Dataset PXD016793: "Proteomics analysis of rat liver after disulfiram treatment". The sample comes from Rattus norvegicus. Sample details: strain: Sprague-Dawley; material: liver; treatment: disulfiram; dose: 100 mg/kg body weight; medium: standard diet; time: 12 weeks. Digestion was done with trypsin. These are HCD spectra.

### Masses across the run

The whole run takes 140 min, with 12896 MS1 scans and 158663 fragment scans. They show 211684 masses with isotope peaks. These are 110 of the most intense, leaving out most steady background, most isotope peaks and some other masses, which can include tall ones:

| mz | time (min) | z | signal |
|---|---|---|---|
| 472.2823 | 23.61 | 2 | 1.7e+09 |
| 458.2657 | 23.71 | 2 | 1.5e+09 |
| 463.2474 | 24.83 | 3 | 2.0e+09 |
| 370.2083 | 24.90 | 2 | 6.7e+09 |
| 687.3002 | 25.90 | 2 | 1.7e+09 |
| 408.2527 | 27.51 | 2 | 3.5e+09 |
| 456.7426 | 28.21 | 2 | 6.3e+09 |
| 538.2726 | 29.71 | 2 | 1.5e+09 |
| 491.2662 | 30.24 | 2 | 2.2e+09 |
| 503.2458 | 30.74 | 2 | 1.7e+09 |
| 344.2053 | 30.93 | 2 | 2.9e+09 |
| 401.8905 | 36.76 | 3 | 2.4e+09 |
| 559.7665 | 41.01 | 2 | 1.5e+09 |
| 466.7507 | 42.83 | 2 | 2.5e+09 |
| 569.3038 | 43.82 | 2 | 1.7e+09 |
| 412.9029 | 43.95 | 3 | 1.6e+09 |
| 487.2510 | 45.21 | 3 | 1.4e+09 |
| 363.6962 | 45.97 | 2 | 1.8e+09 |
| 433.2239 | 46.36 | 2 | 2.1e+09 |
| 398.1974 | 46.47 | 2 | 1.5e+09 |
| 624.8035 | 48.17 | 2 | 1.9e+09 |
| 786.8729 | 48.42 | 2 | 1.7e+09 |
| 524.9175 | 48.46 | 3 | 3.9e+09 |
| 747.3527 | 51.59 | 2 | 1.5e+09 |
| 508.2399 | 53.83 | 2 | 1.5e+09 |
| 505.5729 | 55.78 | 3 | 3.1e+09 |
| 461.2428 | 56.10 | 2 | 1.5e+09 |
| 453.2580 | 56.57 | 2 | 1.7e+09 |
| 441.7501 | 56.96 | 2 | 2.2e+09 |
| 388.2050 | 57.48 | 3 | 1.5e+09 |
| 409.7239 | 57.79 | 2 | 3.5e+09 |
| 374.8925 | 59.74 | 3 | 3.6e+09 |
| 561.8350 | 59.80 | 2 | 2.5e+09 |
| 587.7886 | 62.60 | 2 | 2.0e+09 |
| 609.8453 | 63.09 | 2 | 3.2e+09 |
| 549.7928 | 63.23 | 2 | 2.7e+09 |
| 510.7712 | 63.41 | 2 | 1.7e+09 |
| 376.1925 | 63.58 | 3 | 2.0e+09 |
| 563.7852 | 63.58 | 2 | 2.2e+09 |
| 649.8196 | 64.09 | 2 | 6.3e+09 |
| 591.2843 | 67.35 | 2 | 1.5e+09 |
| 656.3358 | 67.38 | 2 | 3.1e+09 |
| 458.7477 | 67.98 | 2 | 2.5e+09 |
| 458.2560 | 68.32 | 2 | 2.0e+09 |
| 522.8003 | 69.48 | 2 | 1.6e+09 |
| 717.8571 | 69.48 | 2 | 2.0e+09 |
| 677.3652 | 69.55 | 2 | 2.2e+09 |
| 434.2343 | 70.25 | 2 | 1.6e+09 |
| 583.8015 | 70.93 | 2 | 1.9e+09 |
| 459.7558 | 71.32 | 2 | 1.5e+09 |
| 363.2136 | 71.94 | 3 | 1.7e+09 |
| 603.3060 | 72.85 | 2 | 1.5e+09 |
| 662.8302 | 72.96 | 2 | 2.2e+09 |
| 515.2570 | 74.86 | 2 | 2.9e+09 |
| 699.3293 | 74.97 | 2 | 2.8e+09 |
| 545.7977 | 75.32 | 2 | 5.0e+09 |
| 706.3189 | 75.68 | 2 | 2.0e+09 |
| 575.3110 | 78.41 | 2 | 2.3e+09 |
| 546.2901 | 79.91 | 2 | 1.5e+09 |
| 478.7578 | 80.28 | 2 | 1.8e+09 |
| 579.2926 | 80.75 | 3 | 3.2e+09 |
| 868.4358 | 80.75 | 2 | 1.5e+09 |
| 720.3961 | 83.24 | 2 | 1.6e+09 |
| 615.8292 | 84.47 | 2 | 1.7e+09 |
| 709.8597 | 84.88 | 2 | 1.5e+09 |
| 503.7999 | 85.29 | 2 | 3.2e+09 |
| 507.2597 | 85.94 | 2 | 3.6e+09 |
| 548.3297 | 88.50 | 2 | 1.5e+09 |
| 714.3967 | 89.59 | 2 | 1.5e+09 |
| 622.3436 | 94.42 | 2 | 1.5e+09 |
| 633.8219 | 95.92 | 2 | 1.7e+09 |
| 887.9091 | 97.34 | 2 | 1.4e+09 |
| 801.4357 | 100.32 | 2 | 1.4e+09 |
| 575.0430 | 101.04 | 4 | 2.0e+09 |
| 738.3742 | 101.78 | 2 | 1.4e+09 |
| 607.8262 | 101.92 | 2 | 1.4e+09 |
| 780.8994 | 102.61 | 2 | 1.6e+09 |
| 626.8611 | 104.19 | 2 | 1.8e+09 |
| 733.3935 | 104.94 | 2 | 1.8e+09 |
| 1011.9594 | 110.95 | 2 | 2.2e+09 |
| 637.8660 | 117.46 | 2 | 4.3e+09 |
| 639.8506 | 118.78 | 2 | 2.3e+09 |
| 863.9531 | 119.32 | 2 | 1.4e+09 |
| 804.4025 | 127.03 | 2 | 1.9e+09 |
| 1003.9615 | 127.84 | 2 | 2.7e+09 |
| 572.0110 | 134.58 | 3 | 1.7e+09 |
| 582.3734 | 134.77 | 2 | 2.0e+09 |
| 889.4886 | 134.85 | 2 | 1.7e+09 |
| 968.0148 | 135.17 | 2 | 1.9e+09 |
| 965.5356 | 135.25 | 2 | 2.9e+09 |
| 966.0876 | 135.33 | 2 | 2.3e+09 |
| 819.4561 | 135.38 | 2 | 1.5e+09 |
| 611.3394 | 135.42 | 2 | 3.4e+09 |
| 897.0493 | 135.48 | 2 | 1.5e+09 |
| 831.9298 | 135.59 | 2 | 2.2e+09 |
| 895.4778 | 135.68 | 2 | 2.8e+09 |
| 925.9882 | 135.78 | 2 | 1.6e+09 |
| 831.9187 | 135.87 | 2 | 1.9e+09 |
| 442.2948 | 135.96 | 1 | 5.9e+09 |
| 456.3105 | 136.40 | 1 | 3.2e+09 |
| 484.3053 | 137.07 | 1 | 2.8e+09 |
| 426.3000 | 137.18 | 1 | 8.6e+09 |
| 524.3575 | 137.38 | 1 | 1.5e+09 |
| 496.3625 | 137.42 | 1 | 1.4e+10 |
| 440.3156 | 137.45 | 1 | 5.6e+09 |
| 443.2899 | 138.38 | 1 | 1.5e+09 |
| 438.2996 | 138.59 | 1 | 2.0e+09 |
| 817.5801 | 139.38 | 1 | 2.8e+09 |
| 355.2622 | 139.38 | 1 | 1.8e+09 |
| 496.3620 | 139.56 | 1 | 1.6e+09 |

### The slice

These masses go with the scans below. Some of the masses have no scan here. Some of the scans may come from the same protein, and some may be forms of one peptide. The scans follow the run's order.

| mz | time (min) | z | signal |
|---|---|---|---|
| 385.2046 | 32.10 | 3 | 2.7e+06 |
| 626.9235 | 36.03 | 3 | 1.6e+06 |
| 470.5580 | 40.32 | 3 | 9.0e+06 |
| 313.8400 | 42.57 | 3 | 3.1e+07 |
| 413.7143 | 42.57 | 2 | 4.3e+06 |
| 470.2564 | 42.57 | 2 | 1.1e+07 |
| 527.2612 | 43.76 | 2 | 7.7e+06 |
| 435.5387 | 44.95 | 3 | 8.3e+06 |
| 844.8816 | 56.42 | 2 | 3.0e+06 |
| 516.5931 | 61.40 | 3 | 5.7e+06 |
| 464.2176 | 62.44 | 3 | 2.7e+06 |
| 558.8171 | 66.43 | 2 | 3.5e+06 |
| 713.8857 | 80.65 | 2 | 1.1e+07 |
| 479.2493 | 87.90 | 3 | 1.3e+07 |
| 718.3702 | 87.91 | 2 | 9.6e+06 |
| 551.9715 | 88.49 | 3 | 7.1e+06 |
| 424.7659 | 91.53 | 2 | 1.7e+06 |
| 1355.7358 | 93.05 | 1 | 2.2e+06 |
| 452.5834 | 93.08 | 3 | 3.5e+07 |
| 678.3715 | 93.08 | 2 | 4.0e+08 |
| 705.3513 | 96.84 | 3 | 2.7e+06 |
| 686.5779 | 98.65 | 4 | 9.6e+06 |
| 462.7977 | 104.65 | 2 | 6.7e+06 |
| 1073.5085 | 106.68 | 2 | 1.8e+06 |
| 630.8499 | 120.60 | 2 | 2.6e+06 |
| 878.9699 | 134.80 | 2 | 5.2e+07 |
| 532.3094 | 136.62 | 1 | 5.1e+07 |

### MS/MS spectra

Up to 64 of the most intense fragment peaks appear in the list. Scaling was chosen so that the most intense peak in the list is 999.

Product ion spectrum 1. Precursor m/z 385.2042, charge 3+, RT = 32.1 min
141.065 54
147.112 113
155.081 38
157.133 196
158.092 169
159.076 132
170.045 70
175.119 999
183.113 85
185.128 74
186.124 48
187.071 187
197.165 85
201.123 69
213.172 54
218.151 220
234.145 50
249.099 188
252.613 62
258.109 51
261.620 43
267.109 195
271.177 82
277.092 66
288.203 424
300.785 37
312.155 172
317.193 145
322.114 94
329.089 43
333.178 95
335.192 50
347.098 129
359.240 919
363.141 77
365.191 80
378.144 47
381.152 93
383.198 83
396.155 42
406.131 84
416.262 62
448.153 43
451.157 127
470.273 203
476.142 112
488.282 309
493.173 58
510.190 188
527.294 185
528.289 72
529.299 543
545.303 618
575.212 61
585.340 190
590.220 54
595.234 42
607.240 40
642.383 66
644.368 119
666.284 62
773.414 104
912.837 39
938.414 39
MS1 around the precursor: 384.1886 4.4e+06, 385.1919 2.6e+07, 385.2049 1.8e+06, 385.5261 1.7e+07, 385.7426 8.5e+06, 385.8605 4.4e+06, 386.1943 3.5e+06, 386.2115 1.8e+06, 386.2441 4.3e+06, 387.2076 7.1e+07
Peaks accounted for: -
Ranked matches: unknown

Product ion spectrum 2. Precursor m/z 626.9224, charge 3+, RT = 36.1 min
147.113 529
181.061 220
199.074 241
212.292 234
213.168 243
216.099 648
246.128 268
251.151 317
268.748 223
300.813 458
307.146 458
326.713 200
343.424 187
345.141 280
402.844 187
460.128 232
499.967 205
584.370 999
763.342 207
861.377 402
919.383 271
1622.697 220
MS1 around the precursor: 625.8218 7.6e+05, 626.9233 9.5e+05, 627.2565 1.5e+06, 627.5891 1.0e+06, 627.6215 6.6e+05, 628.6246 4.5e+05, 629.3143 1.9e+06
Peaks accounted for:
b2	216.10
y1	147.11
y2	307.15
y7	861.38
b3	345.14
b2-NH3	199.07
Ranked matches:
  TNEC(cam)LDNNGGC(cam)SHIC(cam)K: 0.90
Protein: Low-density lipoprotein receptor (Ldlr, P35952)

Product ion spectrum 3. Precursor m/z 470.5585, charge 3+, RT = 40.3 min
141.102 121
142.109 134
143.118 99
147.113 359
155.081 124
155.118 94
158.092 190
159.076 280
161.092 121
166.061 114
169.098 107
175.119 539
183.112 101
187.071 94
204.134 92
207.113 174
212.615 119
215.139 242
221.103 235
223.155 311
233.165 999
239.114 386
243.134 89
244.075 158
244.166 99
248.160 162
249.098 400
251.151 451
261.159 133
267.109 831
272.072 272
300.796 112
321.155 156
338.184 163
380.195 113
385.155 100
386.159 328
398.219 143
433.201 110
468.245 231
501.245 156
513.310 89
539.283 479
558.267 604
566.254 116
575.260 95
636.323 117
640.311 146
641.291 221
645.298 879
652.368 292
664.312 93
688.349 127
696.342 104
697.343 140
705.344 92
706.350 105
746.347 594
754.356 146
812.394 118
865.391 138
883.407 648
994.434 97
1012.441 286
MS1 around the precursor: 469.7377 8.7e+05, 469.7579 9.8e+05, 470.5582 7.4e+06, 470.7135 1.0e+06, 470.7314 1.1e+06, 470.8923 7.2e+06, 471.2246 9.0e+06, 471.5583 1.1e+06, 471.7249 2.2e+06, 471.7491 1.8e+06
Peaks accounted for:
a2	233.17
y5	645.30
int HE	267.11
y7	883.41
y4	558.27
y6	746.35
y1	175.12
int LH	251.15
int HE-H2O	249.10
int HT	239.11
int LH-CO	223.16
y8	1012.44
int HT-H2O	221.10
y1-NH3	158.09
y2	338.18
y2-NH3	321.16
y3	501.25
b3	398.22
y7-H2O	865.39
b2	261.16
a5	636.32
y9-H2O++	566.25
int LHE	380.20
y7-H2O++	433.20
y8-H2O	994.43
y9++	575.26
b5	664.31
Ranked matches:
  FLHEHTSGYYR: 0.99
Protein: ATP-binding cassette, subfamily G (WHITE), member 3 (Abcg3l1, D4A896)

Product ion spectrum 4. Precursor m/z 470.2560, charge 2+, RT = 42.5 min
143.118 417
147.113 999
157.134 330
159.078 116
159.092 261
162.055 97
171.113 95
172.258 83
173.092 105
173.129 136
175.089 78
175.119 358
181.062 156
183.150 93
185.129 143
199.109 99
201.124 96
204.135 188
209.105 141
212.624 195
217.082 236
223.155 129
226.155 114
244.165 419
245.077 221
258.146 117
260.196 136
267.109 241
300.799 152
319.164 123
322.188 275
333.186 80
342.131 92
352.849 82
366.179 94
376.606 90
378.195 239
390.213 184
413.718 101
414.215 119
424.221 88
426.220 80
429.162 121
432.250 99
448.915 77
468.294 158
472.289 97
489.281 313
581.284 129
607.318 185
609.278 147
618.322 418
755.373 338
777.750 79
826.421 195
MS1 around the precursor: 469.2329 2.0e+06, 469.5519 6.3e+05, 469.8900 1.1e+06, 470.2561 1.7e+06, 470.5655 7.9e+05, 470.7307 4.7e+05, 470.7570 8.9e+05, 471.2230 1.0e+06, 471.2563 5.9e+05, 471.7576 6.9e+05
Peaks accounted for:
y1	147.11
y5	618.32
y6	755.37
a2	157.13
y4	489.28
b3	322.19
W immonium	159.09
int HE	267.11
y6++	378.20
y7	826.42
b6	607.32
y3	390.21
b2	185.13
int AH	209.11
y7++	413.72
int HEV	366.18
y2	333.19
Ranked matches:
  LAHEVGWK: 0.99
Protein: Large ribosomal subunit protein uL13 (Rpl13a, P35427)

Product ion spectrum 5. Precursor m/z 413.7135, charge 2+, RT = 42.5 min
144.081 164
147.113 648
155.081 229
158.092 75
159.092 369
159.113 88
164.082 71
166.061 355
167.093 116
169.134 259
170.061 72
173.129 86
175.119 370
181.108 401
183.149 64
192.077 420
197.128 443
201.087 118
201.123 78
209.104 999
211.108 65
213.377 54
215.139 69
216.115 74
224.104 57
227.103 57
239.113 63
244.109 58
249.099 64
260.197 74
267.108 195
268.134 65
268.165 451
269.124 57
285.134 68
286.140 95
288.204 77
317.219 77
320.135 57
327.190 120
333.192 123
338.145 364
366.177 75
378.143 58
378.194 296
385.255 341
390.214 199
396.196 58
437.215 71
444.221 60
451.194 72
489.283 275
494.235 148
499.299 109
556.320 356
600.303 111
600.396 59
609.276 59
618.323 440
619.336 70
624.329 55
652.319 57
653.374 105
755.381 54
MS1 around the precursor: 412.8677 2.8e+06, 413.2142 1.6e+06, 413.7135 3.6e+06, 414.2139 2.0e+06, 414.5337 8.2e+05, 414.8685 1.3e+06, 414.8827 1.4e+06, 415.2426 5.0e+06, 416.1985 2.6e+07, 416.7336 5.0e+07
Against scan 4, this peptide measures about 113.08 Da lighter. The two peak together, so the shorter may have broken off the longer in the ion source. Shared peaks include that scan's y1, y2, y3, y4, y5, y6 and y6++. Moved by the same mass: that scan's b3 to 209.10 (b2 here), b6 to 494.24 (b5 here).
Peaks accounted for:
b2	209.10
y1	147.11
y5	618.32
a2	181.11
W immonium	159.09
b3	338.15
y6++	378.19
y4	489.28
y3	390.21
int HE	267.11
b5	494.24
y2	333.19
int EVG	286.14
int HEV	366.18
int GW-CO	216.12
b4	437.22
int HE-H2O	249.10
int HE-CO	239.11
int GW	244.11
b3-H2O	320.14
y6	755.38
Ranked matches:
  AHEVGWK: 0.99
Protein: Large ribosomal subunit protein uL13 (Rpl13a, P35427)

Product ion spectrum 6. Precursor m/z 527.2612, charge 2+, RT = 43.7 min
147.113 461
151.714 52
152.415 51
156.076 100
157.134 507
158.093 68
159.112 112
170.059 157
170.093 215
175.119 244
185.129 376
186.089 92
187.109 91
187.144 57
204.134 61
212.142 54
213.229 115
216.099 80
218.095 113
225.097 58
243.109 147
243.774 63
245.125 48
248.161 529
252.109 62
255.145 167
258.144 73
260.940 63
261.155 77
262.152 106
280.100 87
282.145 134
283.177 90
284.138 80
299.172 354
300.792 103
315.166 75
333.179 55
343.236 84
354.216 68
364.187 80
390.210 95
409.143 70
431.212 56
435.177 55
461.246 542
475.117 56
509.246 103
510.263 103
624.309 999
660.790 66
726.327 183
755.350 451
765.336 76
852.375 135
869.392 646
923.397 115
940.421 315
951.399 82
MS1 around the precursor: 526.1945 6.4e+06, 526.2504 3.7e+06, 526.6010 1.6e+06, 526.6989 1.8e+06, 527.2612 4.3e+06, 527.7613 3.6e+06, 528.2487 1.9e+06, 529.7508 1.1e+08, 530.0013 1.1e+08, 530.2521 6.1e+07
Peaks accounted for:
y5	624.31
y7	869.39
y4	461.25
a2	157.13
y6	755.35
b2	185.13
b3	299.17
y8	940.42
y1	175.12
y7-NH3	852.38
b3-NH3	282.15
y8-NH3	923.40
y2	262.15
y3	390.21
int AN	186.09
int QS	216.10
y1-NH3	158.09
y2-NH3	245.13
Ranked matches:
  LANMYAQSR: 0.99
Protein: ATP-binding cassette, subfamily G (WHITE), member 3 (Abcg3l1, D4A896)

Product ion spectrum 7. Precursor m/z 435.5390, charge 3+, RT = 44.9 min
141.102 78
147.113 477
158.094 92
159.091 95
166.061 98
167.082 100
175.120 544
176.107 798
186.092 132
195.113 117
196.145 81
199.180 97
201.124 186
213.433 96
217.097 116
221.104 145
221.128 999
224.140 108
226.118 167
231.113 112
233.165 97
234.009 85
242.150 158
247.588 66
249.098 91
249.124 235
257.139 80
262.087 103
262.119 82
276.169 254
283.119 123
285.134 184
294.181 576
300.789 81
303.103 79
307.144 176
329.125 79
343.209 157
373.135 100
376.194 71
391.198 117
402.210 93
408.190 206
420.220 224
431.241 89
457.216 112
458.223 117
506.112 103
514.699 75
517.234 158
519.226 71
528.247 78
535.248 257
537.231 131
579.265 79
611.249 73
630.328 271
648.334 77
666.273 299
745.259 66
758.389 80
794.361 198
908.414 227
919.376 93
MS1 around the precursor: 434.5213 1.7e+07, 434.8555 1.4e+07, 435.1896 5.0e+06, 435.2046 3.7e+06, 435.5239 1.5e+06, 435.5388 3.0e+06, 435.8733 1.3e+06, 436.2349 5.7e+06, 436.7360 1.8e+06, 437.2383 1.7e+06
Peaks accounted for:
a2	221.13
y1	147.11
y5	666.27
b2	249.12
y7	908.41
y3	408.19
y6	794.36
y2	307.14
y4	537.23
b2-H2O	231.11
y8++	528.25
y4-H2O	519.23
Ranked matches:
  FTFNKEETC(cam)K with an M+1 precursor: 0.99
Protein: Transmembrane 9 superfamily member 2 (Tm9sf2, Q66HG5)

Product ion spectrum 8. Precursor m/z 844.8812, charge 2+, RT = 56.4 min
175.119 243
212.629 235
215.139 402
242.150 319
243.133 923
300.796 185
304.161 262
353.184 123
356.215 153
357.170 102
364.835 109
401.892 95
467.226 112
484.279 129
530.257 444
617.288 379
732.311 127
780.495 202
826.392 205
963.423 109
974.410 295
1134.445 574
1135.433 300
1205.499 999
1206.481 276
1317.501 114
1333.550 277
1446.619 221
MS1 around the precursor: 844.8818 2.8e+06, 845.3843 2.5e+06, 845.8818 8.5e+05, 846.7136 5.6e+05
Peaks accounted for:
y10	1205.50
b2	243.13
y9	1134.45
y4	530.26
a2	215.14
y5	617.29
int LQ	242.15
y8	974.41
y11	1333.55
y2	304.16
y1	175.12
y12	1446.62
b3	356.22
b4	484.28
y6	732.31
Ranked matches:
  IELQAC(cam)NQDSPEER: 0.99
Protein: Insulin receptor (Insr, P15127)

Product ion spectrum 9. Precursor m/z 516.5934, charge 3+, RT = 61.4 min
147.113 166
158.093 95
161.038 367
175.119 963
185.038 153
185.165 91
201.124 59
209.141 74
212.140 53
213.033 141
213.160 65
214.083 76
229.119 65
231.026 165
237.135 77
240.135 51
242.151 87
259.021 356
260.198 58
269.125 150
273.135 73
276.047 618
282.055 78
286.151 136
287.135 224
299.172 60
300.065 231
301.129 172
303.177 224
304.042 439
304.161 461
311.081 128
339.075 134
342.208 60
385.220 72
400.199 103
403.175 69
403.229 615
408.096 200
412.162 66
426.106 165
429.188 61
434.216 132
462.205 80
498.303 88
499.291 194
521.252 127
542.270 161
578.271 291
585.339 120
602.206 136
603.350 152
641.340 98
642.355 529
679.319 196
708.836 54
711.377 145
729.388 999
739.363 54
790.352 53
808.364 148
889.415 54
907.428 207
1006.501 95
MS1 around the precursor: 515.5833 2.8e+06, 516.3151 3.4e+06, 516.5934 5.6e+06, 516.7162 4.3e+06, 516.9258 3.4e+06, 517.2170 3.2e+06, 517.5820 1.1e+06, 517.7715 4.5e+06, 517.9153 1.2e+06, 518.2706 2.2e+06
Peaks accounted for:
y1	175.12
y6	578.27
y3	303.18
y9	907.43
y7	679.32
b4	542.27
y8	808.36
y3-NH3	286.15
y4	434.22
y5	521.25
int YHV	400.20
b5	641.34
y1-NH3	158.09
y10	1006.50
b2	242.15
int QYH	429.19
y13-H2O++	708.84
y9-H2O	889.42
y8-H2O	790.35
Ranked matches:
  IQYHVVETGSMGAR: 0.99
Protein: Transmembrane 9 superfamily member 2 (Tm9sf2, Q66HG5)

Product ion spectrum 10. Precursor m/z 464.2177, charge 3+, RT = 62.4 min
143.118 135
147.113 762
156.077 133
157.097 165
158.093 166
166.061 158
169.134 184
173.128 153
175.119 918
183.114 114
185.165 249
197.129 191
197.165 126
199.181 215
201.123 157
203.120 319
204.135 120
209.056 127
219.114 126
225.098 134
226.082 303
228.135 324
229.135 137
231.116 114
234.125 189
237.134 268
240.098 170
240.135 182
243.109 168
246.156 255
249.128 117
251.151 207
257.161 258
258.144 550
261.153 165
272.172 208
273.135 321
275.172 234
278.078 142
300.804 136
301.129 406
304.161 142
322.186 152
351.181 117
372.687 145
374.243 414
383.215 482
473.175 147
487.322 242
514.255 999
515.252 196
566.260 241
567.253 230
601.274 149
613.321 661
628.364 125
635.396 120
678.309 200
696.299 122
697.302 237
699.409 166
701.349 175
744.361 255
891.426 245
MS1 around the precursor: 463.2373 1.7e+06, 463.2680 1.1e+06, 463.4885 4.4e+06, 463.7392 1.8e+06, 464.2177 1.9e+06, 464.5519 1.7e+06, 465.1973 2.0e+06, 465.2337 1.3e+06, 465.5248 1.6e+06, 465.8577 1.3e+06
Peaks accounted for:
y4	514.26
y1	175.12
y5	613.32
y3	383.22
b2-NH3	226.08
y2	246.16
y6	744.36
y7	891.43
y9-NH3++	566.26
b2	243.11
y1-NH3	158.09
y6++	372.69
b2-H2O	225.10
Ranked matches:
  NQQEFMVMHAR: 0.99
Protein: Plasminogen receptor (KT) (Plgrkt, D4ACN8)
Probably mixed in: HYGDKPVGM(ox)GGTFLVQK (4+, m/z 463.24): y1 147.11, y2 275.17, b2 301.13, y3 374.24, b4 473.18, y4 487.32, b5 601.27

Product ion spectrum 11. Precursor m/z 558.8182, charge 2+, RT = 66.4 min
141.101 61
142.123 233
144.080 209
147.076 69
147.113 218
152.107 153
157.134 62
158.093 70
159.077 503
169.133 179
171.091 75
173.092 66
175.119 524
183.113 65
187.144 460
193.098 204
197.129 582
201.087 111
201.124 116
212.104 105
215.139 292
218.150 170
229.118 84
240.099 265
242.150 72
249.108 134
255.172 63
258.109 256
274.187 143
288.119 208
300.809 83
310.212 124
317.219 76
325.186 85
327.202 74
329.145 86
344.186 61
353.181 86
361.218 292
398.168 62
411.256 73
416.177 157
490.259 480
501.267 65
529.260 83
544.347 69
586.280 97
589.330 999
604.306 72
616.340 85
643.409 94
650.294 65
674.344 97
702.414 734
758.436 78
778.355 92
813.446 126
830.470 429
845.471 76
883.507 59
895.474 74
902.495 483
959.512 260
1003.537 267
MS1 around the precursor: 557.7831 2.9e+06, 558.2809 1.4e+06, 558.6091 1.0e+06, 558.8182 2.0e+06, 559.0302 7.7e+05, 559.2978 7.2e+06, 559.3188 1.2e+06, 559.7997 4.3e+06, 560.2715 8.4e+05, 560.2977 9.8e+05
Peaks accounted for:
b2-H2O	197.13
y9	902.50
a2	187.14
b2	215.14
y10	1003.54
y1	147.11
y2	218.15
y2-NH3	201.12
y6	643.41
int DVN	329.15
y7	758.44
y3	317.22
y8	845.47
int VNL	327.20
y5	544.35
Ranked matches:
  LTGSDVNLVAK: 0.99
Protein: Low-density lipoprotein receptor (Ldlr, P35952)
Probably mixed in: SAEQIVESVR (2+, m/z 559.30): b2 159.08, y1 175.12, y2 274.19, b3 288.12, y3 361.22, b4 416.18, y4 490.26, b5 529.26, y5 589.33, y6 702.41, y7 830.47, y8 959.51

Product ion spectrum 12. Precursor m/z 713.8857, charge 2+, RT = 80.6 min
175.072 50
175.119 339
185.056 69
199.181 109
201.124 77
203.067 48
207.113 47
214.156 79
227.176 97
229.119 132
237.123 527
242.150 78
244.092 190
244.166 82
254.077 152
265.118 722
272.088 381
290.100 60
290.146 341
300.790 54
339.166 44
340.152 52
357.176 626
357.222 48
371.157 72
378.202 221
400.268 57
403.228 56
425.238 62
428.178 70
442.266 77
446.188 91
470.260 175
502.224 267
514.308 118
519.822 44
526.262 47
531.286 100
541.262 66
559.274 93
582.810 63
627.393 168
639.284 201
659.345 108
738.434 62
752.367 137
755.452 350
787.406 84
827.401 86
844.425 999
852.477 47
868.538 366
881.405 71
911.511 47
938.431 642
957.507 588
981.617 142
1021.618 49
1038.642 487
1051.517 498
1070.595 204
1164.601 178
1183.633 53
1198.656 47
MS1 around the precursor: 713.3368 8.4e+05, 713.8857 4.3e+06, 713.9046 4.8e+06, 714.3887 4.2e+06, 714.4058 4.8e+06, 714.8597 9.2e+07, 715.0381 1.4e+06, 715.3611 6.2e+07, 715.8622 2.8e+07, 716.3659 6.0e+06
Peaks accounted for:
y7	844.43
b3	357.18
y8	957.51
y2	290.15
y1	175.12
y9	1070.60
b4	470.26
b2	229.12
y5	659.35
y4	531.29
y7-NH3	827.40
y6	787.41
a2	201.12
a4	442.27
y3	403.23
b3-NH3	340.15
y10	1198.66
b3-H2O	339.17
Ranked matches:
  LDQLLGQQQLDR: 0.75
  LDQILGQQQLDR: 0.25
Protein: ATP-binding cassette, subfamily G (WHITE), member 3 (Abcg3l1, D4A896)
Probably mixed in: TYIIGELHPDDR (2+, m/z 714.86): b2 265.12, b3 378.20, y4 502.22, y5 639.28, y6 752.37, y7 881.41, y8 938.43, y9 1051.52, y10 1164.60

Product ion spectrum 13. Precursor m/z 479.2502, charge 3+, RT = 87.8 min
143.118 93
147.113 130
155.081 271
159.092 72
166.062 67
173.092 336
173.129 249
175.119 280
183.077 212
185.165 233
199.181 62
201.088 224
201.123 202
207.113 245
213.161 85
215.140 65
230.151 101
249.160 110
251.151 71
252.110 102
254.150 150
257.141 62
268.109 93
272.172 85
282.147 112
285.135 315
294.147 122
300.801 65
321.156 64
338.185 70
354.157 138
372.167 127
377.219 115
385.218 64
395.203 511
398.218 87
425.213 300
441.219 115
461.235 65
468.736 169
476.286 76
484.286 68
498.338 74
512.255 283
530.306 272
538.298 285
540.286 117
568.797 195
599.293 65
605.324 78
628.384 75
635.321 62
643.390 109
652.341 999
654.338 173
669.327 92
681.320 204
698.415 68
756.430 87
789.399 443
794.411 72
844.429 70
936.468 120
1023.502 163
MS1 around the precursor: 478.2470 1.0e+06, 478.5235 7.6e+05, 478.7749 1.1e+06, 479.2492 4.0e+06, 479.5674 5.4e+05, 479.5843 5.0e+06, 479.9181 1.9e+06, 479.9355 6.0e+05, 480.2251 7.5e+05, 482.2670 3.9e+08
Peaks accounted for:
y5	652.34
y6++	395.20
y6	789.40
a2	173.09
int FH	285.14
y3	425.21
y4	538.30
y8++	512.26
y1	175.12
int LS-CO	173.13
int VL-CO	185.17
b2	201.09
b2-H2O	183.08
int LS	201.12
y9++	568.80
y7++	468.74
y8	1023.50
int SFH-H2O	354.16
int SFH	372.17
y7	936.47
b3-H2O	282.15
int HN	252.11
int VL	213.16
y2	338.19
y2-NH3	321.16
int FH-CO	257.14
y5-NH3	635.32
Ranked matches:
  EAVLSFHNISYR: 0.99
Protein: ATP-binding cassette, subfamily G (WHITE), member 3 (Abcg3l1, D4A896)
Probably mixed in: IFHQQLEVFM(ox)K (3+, m/z 479.25): y1 147.11, y2 294.15, b3 398.22, y3 441.22, y4 540.29, b5 654.34, y5 669.33

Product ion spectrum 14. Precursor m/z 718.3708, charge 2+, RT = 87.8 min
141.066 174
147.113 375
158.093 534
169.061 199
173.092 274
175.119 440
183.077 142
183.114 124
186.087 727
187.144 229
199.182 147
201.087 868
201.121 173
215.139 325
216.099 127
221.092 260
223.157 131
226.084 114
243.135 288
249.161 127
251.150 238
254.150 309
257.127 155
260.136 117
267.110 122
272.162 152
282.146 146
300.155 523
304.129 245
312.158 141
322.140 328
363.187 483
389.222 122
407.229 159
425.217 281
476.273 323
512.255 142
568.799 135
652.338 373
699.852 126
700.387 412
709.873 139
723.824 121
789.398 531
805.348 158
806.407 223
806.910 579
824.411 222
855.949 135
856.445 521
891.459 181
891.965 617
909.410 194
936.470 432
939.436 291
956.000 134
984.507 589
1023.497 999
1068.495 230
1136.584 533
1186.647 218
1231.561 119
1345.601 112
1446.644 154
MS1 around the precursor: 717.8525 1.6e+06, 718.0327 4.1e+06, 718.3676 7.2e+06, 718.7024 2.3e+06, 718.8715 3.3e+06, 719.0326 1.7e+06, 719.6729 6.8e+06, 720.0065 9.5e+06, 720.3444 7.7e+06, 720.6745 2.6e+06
The same neutral mass as scan 13, in a different charge state and at about the same time. Shared peaks include that scan's y1, y3, y5, y6, y7, y8, y8++ and y9++.
Peaks accounted for:
y8	1023.50
b2	201.09
y1-NH3	158.09
y9	1136.58
y6	789.40
b3	300.16
y1	175.12
y7	936.47
y5	652.34
y3	425.22
a2	173.09
a3	272.16
b3-H2O	282.15
y8++	512.26
b2-H2O	183.08
y9++	568.80
Ranked matches:
  EAVLSFHNISYR: 0.99
Protein: ATP-binding cassette, subfamily G (WHITE), member 3 (Abcg3l1, D4A896)

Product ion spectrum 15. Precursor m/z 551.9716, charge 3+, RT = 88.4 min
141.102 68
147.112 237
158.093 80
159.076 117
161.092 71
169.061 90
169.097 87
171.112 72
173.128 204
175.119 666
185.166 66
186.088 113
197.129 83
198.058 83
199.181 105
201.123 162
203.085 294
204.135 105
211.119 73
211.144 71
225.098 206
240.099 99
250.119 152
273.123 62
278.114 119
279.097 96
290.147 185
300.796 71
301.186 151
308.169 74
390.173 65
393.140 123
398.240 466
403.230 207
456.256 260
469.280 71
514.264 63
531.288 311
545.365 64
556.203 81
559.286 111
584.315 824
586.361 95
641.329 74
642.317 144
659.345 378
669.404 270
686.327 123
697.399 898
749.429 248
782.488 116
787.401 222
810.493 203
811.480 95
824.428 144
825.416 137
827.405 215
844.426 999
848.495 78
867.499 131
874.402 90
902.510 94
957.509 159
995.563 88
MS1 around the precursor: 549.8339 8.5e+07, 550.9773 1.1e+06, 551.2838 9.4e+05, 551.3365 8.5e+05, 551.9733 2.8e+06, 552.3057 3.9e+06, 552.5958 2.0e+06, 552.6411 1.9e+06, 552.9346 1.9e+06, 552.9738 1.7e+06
Peaks accounted for:
y7	844.43
b6	697.40
b5	584.32
y1	175.12
y5	659.35
y4	531.29
a6	669.40
b4	456.26
y6	787.40
y7-NH3	827.41
y3	403.23
y2	290.15
y8	957.51
y5-NH3	642.32
b8	867.50
int GQ	186.09
b9	995.56
y1-NH3	158.09
b2-NH3	211.12
int LG	171.11
y4-NH3	514.26
y2-NH3	273.12
Ranked matches:
  ARLDQLLGQQQLDR: 0.75
  ARLDQILGQQQLDR: 0.25
Protein: ATP-binding cassette, subfamily G (WHITE), member 3 (Abcg3l1, D4A896)
Probably mixed in: NYDYILSTGC(cam)APPGK (3+, m/z 552.60): y1 147.11, y2 204.14, b2 278.11, y3 301.19, b3 393.14, y4 398.24, y5 469.28, b4 556.20, y7 686.33, y9 874.40

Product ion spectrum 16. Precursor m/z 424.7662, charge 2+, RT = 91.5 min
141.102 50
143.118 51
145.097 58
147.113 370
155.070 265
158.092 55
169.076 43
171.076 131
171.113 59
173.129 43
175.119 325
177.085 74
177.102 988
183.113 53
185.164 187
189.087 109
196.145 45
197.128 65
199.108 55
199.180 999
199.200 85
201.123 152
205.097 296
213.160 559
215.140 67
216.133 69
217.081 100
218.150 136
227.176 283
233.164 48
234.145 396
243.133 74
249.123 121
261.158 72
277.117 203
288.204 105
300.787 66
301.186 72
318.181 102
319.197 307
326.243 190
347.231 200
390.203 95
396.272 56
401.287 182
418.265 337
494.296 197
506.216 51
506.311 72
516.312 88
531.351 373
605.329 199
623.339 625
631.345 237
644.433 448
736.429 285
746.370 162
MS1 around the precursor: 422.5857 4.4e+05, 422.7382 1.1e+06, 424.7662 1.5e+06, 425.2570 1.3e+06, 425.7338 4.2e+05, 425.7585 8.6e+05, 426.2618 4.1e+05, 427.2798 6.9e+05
Peaks accounted for:
a2	177.10
y6	644.43
y5	531.35
y1	147.11
y4	418.27
y3	319.20
b2	205.10
int LLV	326.24
y2-NH3	201.12
y2	218.15
b3	318.18
y3-H2O	301.19
Ranked matches:
  GFLLVTAK: 0.99
Protein: ATP-binding cassette, subfamily G (WHITE), member 3 (Abcg3l1, D4A896)

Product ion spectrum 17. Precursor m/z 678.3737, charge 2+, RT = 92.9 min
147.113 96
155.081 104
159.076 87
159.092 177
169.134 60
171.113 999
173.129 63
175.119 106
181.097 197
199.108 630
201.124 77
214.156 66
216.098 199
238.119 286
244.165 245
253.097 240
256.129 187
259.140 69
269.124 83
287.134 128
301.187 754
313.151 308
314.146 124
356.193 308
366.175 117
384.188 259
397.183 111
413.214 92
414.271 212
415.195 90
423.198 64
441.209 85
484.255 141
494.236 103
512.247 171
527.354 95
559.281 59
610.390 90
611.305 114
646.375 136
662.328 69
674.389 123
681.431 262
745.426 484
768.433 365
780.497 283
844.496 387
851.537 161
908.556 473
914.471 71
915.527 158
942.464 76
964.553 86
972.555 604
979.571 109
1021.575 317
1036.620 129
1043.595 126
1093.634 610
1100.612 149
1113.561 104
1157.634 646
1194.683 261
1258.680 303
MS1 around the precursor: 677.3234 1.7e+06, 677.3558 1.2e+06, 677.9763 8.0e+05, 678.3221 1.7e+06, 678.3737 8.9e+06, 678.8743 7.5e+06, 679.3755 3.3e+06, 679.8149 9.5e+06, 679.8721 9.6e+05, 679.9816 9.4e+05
Peaks accounted for:
a2	171.11
y3	301.19
y13	1157.63
b2	199.11
y13-CH4SO	1093.63
y10	972.56
y7	745.43
y10-CH4SO	908.56
y8	844.50
a5	356.19
b4	313.15
y14	1258.68
b3-H2O	238.12
y8-CH4SO	780.50
y7-CH4SO	681.43
y14-CH4SO	1194.68
b5	384.19
y2	244.17
y4	414.27
int TGG	216.10
b2-H2O	181.10
b3	256.13
b7	512.25
y9-CH4SO	851.54
y9	915.53
y12	1100.61
a7	484.26
precursor-CH4SO++	646.38
y12-CH4SO	1036.62
int TGGA	287.13
y11	1043.60
y6	674.39
b5-H2O	366.18
int GP	155.08
b7-H2O	494.24
y1	147.11
y5	527.35
a6	413.21
y6-CH4SO	610.39
int TG	159.08
b6	441.21
b11	942.46
a11	914.47
b6-H2O	423.20
Ranked matches:
  PTGGAGAVAM(ox)LIGPK: 0.90
Protein: Hydroxymethylglutaryl-CoA synthase, mitochondrial (Hmgcs2, P22791)

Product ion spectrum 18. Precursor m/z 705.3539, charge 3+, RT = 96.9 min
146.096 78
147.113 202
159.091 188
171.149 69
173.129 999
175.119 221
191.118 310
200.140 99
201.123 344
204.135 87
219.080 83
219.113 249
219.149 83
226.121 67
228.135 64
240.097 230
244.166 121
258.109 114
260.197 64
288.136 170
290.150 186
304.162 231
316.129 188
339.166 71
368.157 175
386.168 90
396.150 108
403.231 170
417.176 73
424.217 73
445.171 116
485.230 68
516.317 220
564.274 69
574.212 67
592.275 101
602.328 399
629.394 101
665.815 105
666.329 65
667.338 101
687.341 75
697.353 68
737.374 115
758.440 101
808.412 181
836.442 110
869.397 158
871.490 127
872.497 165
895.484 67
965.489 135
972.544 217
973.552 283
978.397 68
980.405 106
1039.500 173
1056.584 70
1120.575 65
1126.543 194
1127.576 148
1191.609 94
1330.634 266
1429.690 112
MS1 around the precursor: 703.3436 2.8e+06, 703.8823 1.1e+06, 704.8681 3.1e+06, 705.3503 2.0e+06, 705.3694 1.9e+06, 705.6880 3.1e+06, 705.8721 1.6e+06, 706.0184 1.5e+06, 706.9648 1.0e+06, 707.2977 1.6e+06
Peaks accounted for:
a2	173.13
b2	201.12
y12	1330.63
y1	147.11
y10	1126.54
int EQQ-H2O	368.16
y9	1039.50
y7	869.40
y13	1429.69
y12++	665.82
y5	667.34
int EQQ	386.17
y3	424.22
int EQQV	485.23
Ranked matches:
  SIEQQVVGFSGLSDDKNYK: 0.99
Protein: BAG family molecular chaperone regulator 5 (Bag5, Q5QJC9)
Probably mixed in: AFAM(ox)TNQILVER (2+, m/z 704.87): y1 175.12, b2 219.11, b3 290.15, y2 304.16, y3 403.23, y5 629.39, y8 972.54

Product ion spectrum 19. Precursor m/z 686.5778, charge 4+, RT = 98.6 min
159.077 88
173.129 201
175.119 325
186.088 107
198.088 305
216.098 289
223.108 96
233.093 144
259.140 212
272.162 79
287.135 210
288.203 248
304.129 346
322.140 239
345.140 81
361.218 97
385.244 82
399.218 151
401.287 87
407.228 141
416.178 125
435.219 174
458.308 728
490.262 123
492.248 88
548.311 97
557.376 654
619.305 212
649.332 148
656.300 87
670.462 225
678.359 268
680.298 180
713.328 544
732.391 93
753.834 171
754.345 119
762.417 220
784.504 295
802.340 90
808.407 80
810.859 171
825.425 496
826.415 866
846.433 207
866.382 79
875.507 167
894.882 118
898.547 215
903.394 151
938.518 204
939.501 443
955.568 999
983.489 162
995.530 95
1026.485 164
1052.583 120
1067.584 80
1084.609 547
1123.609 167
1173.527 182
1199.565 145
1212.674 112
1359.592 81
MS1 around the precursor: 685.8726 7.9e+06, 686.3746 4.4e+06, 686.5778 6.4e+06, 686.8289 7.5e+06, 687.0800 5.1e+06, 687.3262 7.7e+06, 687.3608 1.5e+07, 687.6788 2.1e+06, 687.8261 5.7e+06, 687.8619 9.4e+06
Peaks accounted for:
b7	825.43
y1	175.12
b6	678.36
y5	619.31
y7	846.43
b8	938.52
y11++	680.30
y12++	753.83
y13++	810.86
y8	983.49
y15++	903.39
y10	1199.57
y4	490.26
y15-NH3++	894.88
y3	361.22
b9	995.53
y6	732.39
y13-NH3++	802.34
y8++	492.25
y11	1359.59
b7-NH3	808.41
y14-NH3++	866.38
Ranked matches:
  ALLHNEFLGQNFC(cam)SEHNIEEVSR: 0.99
Protein: ATP-binding cassette, subfamily G (WHITE), member 3 (Abcg3l1, D4A896)
Probably mixed in: ASGAEGNNIVGLLR (2+, m/z 685.87): b2 159.08, b3 216.10, b4 287.14, y2 288.20, y3 401.29, b5 416.18, y4 458.31, y5 557.38, y6 670.46, y7 784.50, y8 898.55, y9 955.57, y10 1084.61, y12 1212.67

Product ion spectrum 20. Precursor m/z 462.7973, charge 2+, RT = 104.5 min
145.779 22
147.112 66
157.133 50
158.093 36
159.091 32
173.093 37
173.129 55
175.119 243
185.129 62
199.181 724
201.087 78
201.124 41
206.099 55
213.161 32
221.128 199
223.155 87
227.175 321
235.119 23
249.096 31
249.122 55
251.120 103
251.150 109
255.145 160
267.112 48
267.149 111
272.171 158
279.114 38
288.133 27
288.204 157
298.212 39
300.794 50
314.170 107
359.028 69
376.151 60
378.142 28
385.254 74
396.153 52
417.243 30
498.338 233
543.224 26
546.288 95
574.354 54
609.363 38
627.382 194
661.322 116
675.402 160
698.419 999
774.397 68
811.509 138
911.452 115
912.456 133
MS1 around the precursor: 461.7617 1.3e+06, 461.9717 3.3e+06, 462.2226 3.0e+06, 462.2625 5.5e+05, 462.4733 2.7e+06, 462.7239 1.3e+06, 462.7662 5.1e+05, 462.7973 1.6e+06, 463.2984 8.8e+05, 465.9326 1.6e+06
Peaks accounted for:
y6	698.42
a2	199.18
b2	227.18
y1	175.12
y4	498.34
y5	627.38
y2-NH3	255.15
y2	272.17
y7	811.51
int LAE	314.17
int AE	201.09
y3	385.25
int LA	185.13
int LA-CO	157.13
b3	298.21
int AE-CO	173.09
y1-NH3	158.09
Ranked matches:
  LLAELIPR: 0.99
Protein: ATP-binding cassette, subfamily G (WHITE), member 3 (Abcg3l1, D4A896)
Probably mixed in: MFFEEHLHLDEEIR (4+, m/z 461.97): b2 279.11, y2 288.20, y3 417.24, y4 546.29, y6 774.40, y7 911.45

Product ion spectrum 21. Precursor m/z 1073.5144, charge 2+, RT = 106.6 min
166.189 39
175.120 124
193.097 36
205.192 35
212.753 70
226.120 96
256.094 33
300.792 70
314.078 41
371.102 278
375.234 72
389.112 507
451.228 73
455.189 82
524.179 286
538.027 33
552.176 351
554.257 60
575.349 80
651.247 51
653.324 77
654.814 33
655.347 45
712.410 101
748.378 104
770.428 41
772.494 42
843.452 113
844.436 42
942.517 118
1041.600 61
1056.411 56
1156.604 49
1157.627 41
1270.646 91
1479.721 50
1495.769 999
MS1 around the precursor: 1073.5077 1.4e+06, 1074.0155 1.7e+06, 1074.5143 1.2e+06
Peaks accounted for:
y13	1495.77
b4	389.11
b5	552.18
a5	524.18
b4-H2O	371.10
y1	175.12
y8	942.52
y7	843.45
y13++	748.38
y6	712.41
int PQ	226.12
y11	1270.65
int PQND	455.19
y5	575.35
int PQNDVV	653.32
y3	375.23
y9	1041.60
int PQNDV	554.26
b6	651.25
y10	1156.60
b3-H2O	314.08
Ranked matches:
  C(pyrocam)TSGYVPQNDVVMHTVTVR: 0.40
Protein: ATP-binding cassette, subfamily G (WHITE), member 3 (Abcg3l1, D4A896), if the peptide is right

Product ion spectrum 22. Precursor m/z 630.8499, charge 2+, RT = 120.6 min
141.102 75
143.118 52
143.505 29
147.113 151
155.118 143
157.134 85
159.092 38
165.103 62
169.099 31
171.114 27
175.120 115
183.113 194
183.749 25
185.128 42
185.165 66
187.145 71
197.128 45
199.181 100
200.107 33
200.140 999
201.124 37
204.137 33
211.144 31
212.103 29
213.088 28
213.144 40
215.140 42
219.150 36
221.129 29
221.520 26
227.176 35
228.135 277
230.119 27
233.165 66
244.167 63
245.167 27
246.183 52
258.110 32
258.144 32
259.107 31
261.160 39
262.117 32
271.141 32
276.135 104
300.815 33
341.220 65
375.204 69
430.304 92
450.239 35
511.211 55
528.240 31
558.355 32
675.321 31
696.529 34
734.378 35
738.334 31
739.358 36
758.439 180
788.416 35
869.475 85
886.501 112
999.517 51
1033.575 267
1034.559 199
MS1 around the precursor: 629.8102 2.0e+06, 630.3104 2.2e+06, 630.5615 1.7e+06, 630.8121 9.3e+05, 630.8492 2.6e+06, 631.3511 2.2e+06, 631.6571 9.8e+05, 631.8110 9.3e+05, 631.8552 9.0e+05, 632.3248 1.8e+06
Peaks accounted for:
a2	200.14
b2	228.14
y9	1033.58
y7	758.44
y1	147.11
y8	886.50
int FQ	276.14
y4	430.30
y8-NH3	869.48
int AL-CO	157.13
b3	375.20
int IF-CO	233.17
y2	246.18
int AL	185.13
int IF	261.16
int QE	258.11
int AQA	271.14
Ranked matches:
  NIFQEAQALVK: 0.99
Protein: BAG family molecular chaperone regulator 5 (Bag5, Q5QJC9)

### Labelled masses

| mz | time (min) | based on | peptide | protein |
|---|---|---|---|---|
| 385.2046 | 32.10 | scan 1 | unknown | - |
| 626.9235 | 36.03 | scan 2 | TNEC(cam)LDNNGGC(cam)SHIC(cam)K | Ldlr |
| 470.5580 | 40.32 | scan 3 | FLHEHTSGYYR | Abcg3l1 |
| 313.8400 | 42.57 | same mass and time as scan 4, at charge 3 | LAHEVGWK | Rpl13a |
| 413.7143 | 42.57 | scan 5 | AHEVGWK | Rpl13a |
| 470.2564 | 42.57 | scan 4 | LAHEVGWK | Rpl13a |
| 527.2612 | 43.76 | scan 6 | LANMYAQSR | Abcg3l1 |
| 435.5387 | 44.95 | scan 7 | FTFNKEETC(cam)K with an M+1 precursor | Tm9sf2 |
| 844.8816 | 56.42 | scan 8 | IELQAC(cam)NQDSPEER | Insr |
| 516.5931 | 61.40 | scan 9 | IQYHVVETGSMGAR | Tm9sf2 |
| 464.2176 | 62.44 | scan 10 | NQQEFMVMHAR | Plgrkt |
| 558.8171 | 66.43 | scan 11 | LTGSDVNLVAK | Ldlr |
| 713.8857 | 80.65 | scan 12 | LDQLLGQQQLDR (I or L uncertain) | Abcg3l1 |
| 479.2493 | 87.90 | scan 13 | EAVLSFHNISYR | Abcg3l1 |
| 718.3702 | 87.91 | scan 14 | EAVLSFHNISYR | Abcg3l1 |
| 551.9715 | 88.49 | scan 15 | ARLDQLLGQQQLDR (I or L uncertain) | Abcg3l1 |
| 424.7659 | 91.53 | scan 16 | GFLLVTAK | Abcg3l1 |
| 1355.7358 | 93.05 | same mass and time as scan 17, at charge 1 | PTGGAGAVAM(ox)LIGPK | Hmgcs2 |
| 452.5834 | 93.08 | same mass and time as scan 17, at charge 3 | PTGGAGAVAM(ox)LIGPK | Hmgcs2 |
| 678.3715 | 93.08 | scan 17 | PTGGAGAVAM(ox)LIGPK | Hmgcs2 |
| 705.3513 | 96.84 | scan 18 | SIEQQVVGFSGLSDDKNYK | Bag5 |
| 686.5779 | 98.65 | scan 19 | ALLHNEFLGQNFC(cam)SEHNIEEVSR | Abcg3l1 |
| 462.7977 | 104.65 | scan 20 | LLAELIPR | Abcg3l1 |
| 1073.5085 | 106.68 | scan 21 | C(pyrocam)TSGYVPQNDVVMHTVTVR (only a guess) | Abcg3l1, if the peptide is right |
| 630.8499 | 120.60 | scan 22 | NIFQEAQALVK | Bag5 |
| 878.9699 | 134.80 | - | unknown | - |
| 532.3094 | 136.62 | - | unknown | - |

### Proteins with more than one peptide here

- Scans 2 and 11: 2 peptides of Low-density lipoprotein receptor (Ldlr, P35952). These scans cover residues 316-331 and 634-644 of its 879 residues.
- Scans 3, 6, 12, 13, 14, 15, 16, 19 and 20: 8 peptides of ATP-binding cassette, subfamily G (WHITE), member 3 (Abcg3l1, D4A896). These scans cover residues 34-45, 322-330, 337-350, 379-386, 444-454, 463-470 and 568-590 of its 658 residues. Scan 21 may belong here too.
- Scans 4 and 5: 2 peptides of Large ribosomal subunit protein uL13 (Rpl13a, P35427). These scans cover residues 141-148 of its 203 residues.
- Scans 7 and 9: 2 peptides of Transmembrane 9 superfamily member 2 (Tm9sf2, Q66HG5). These scans cover residues 112-121 and 216-229 of its 663 residues.
- Scans 18 and 22: 2 peptides of BAG family molecular chaperone regulator 5 (Bag5, Q5QJC9). These scans cover residues 22-40 and 96-106 of its 447 residues.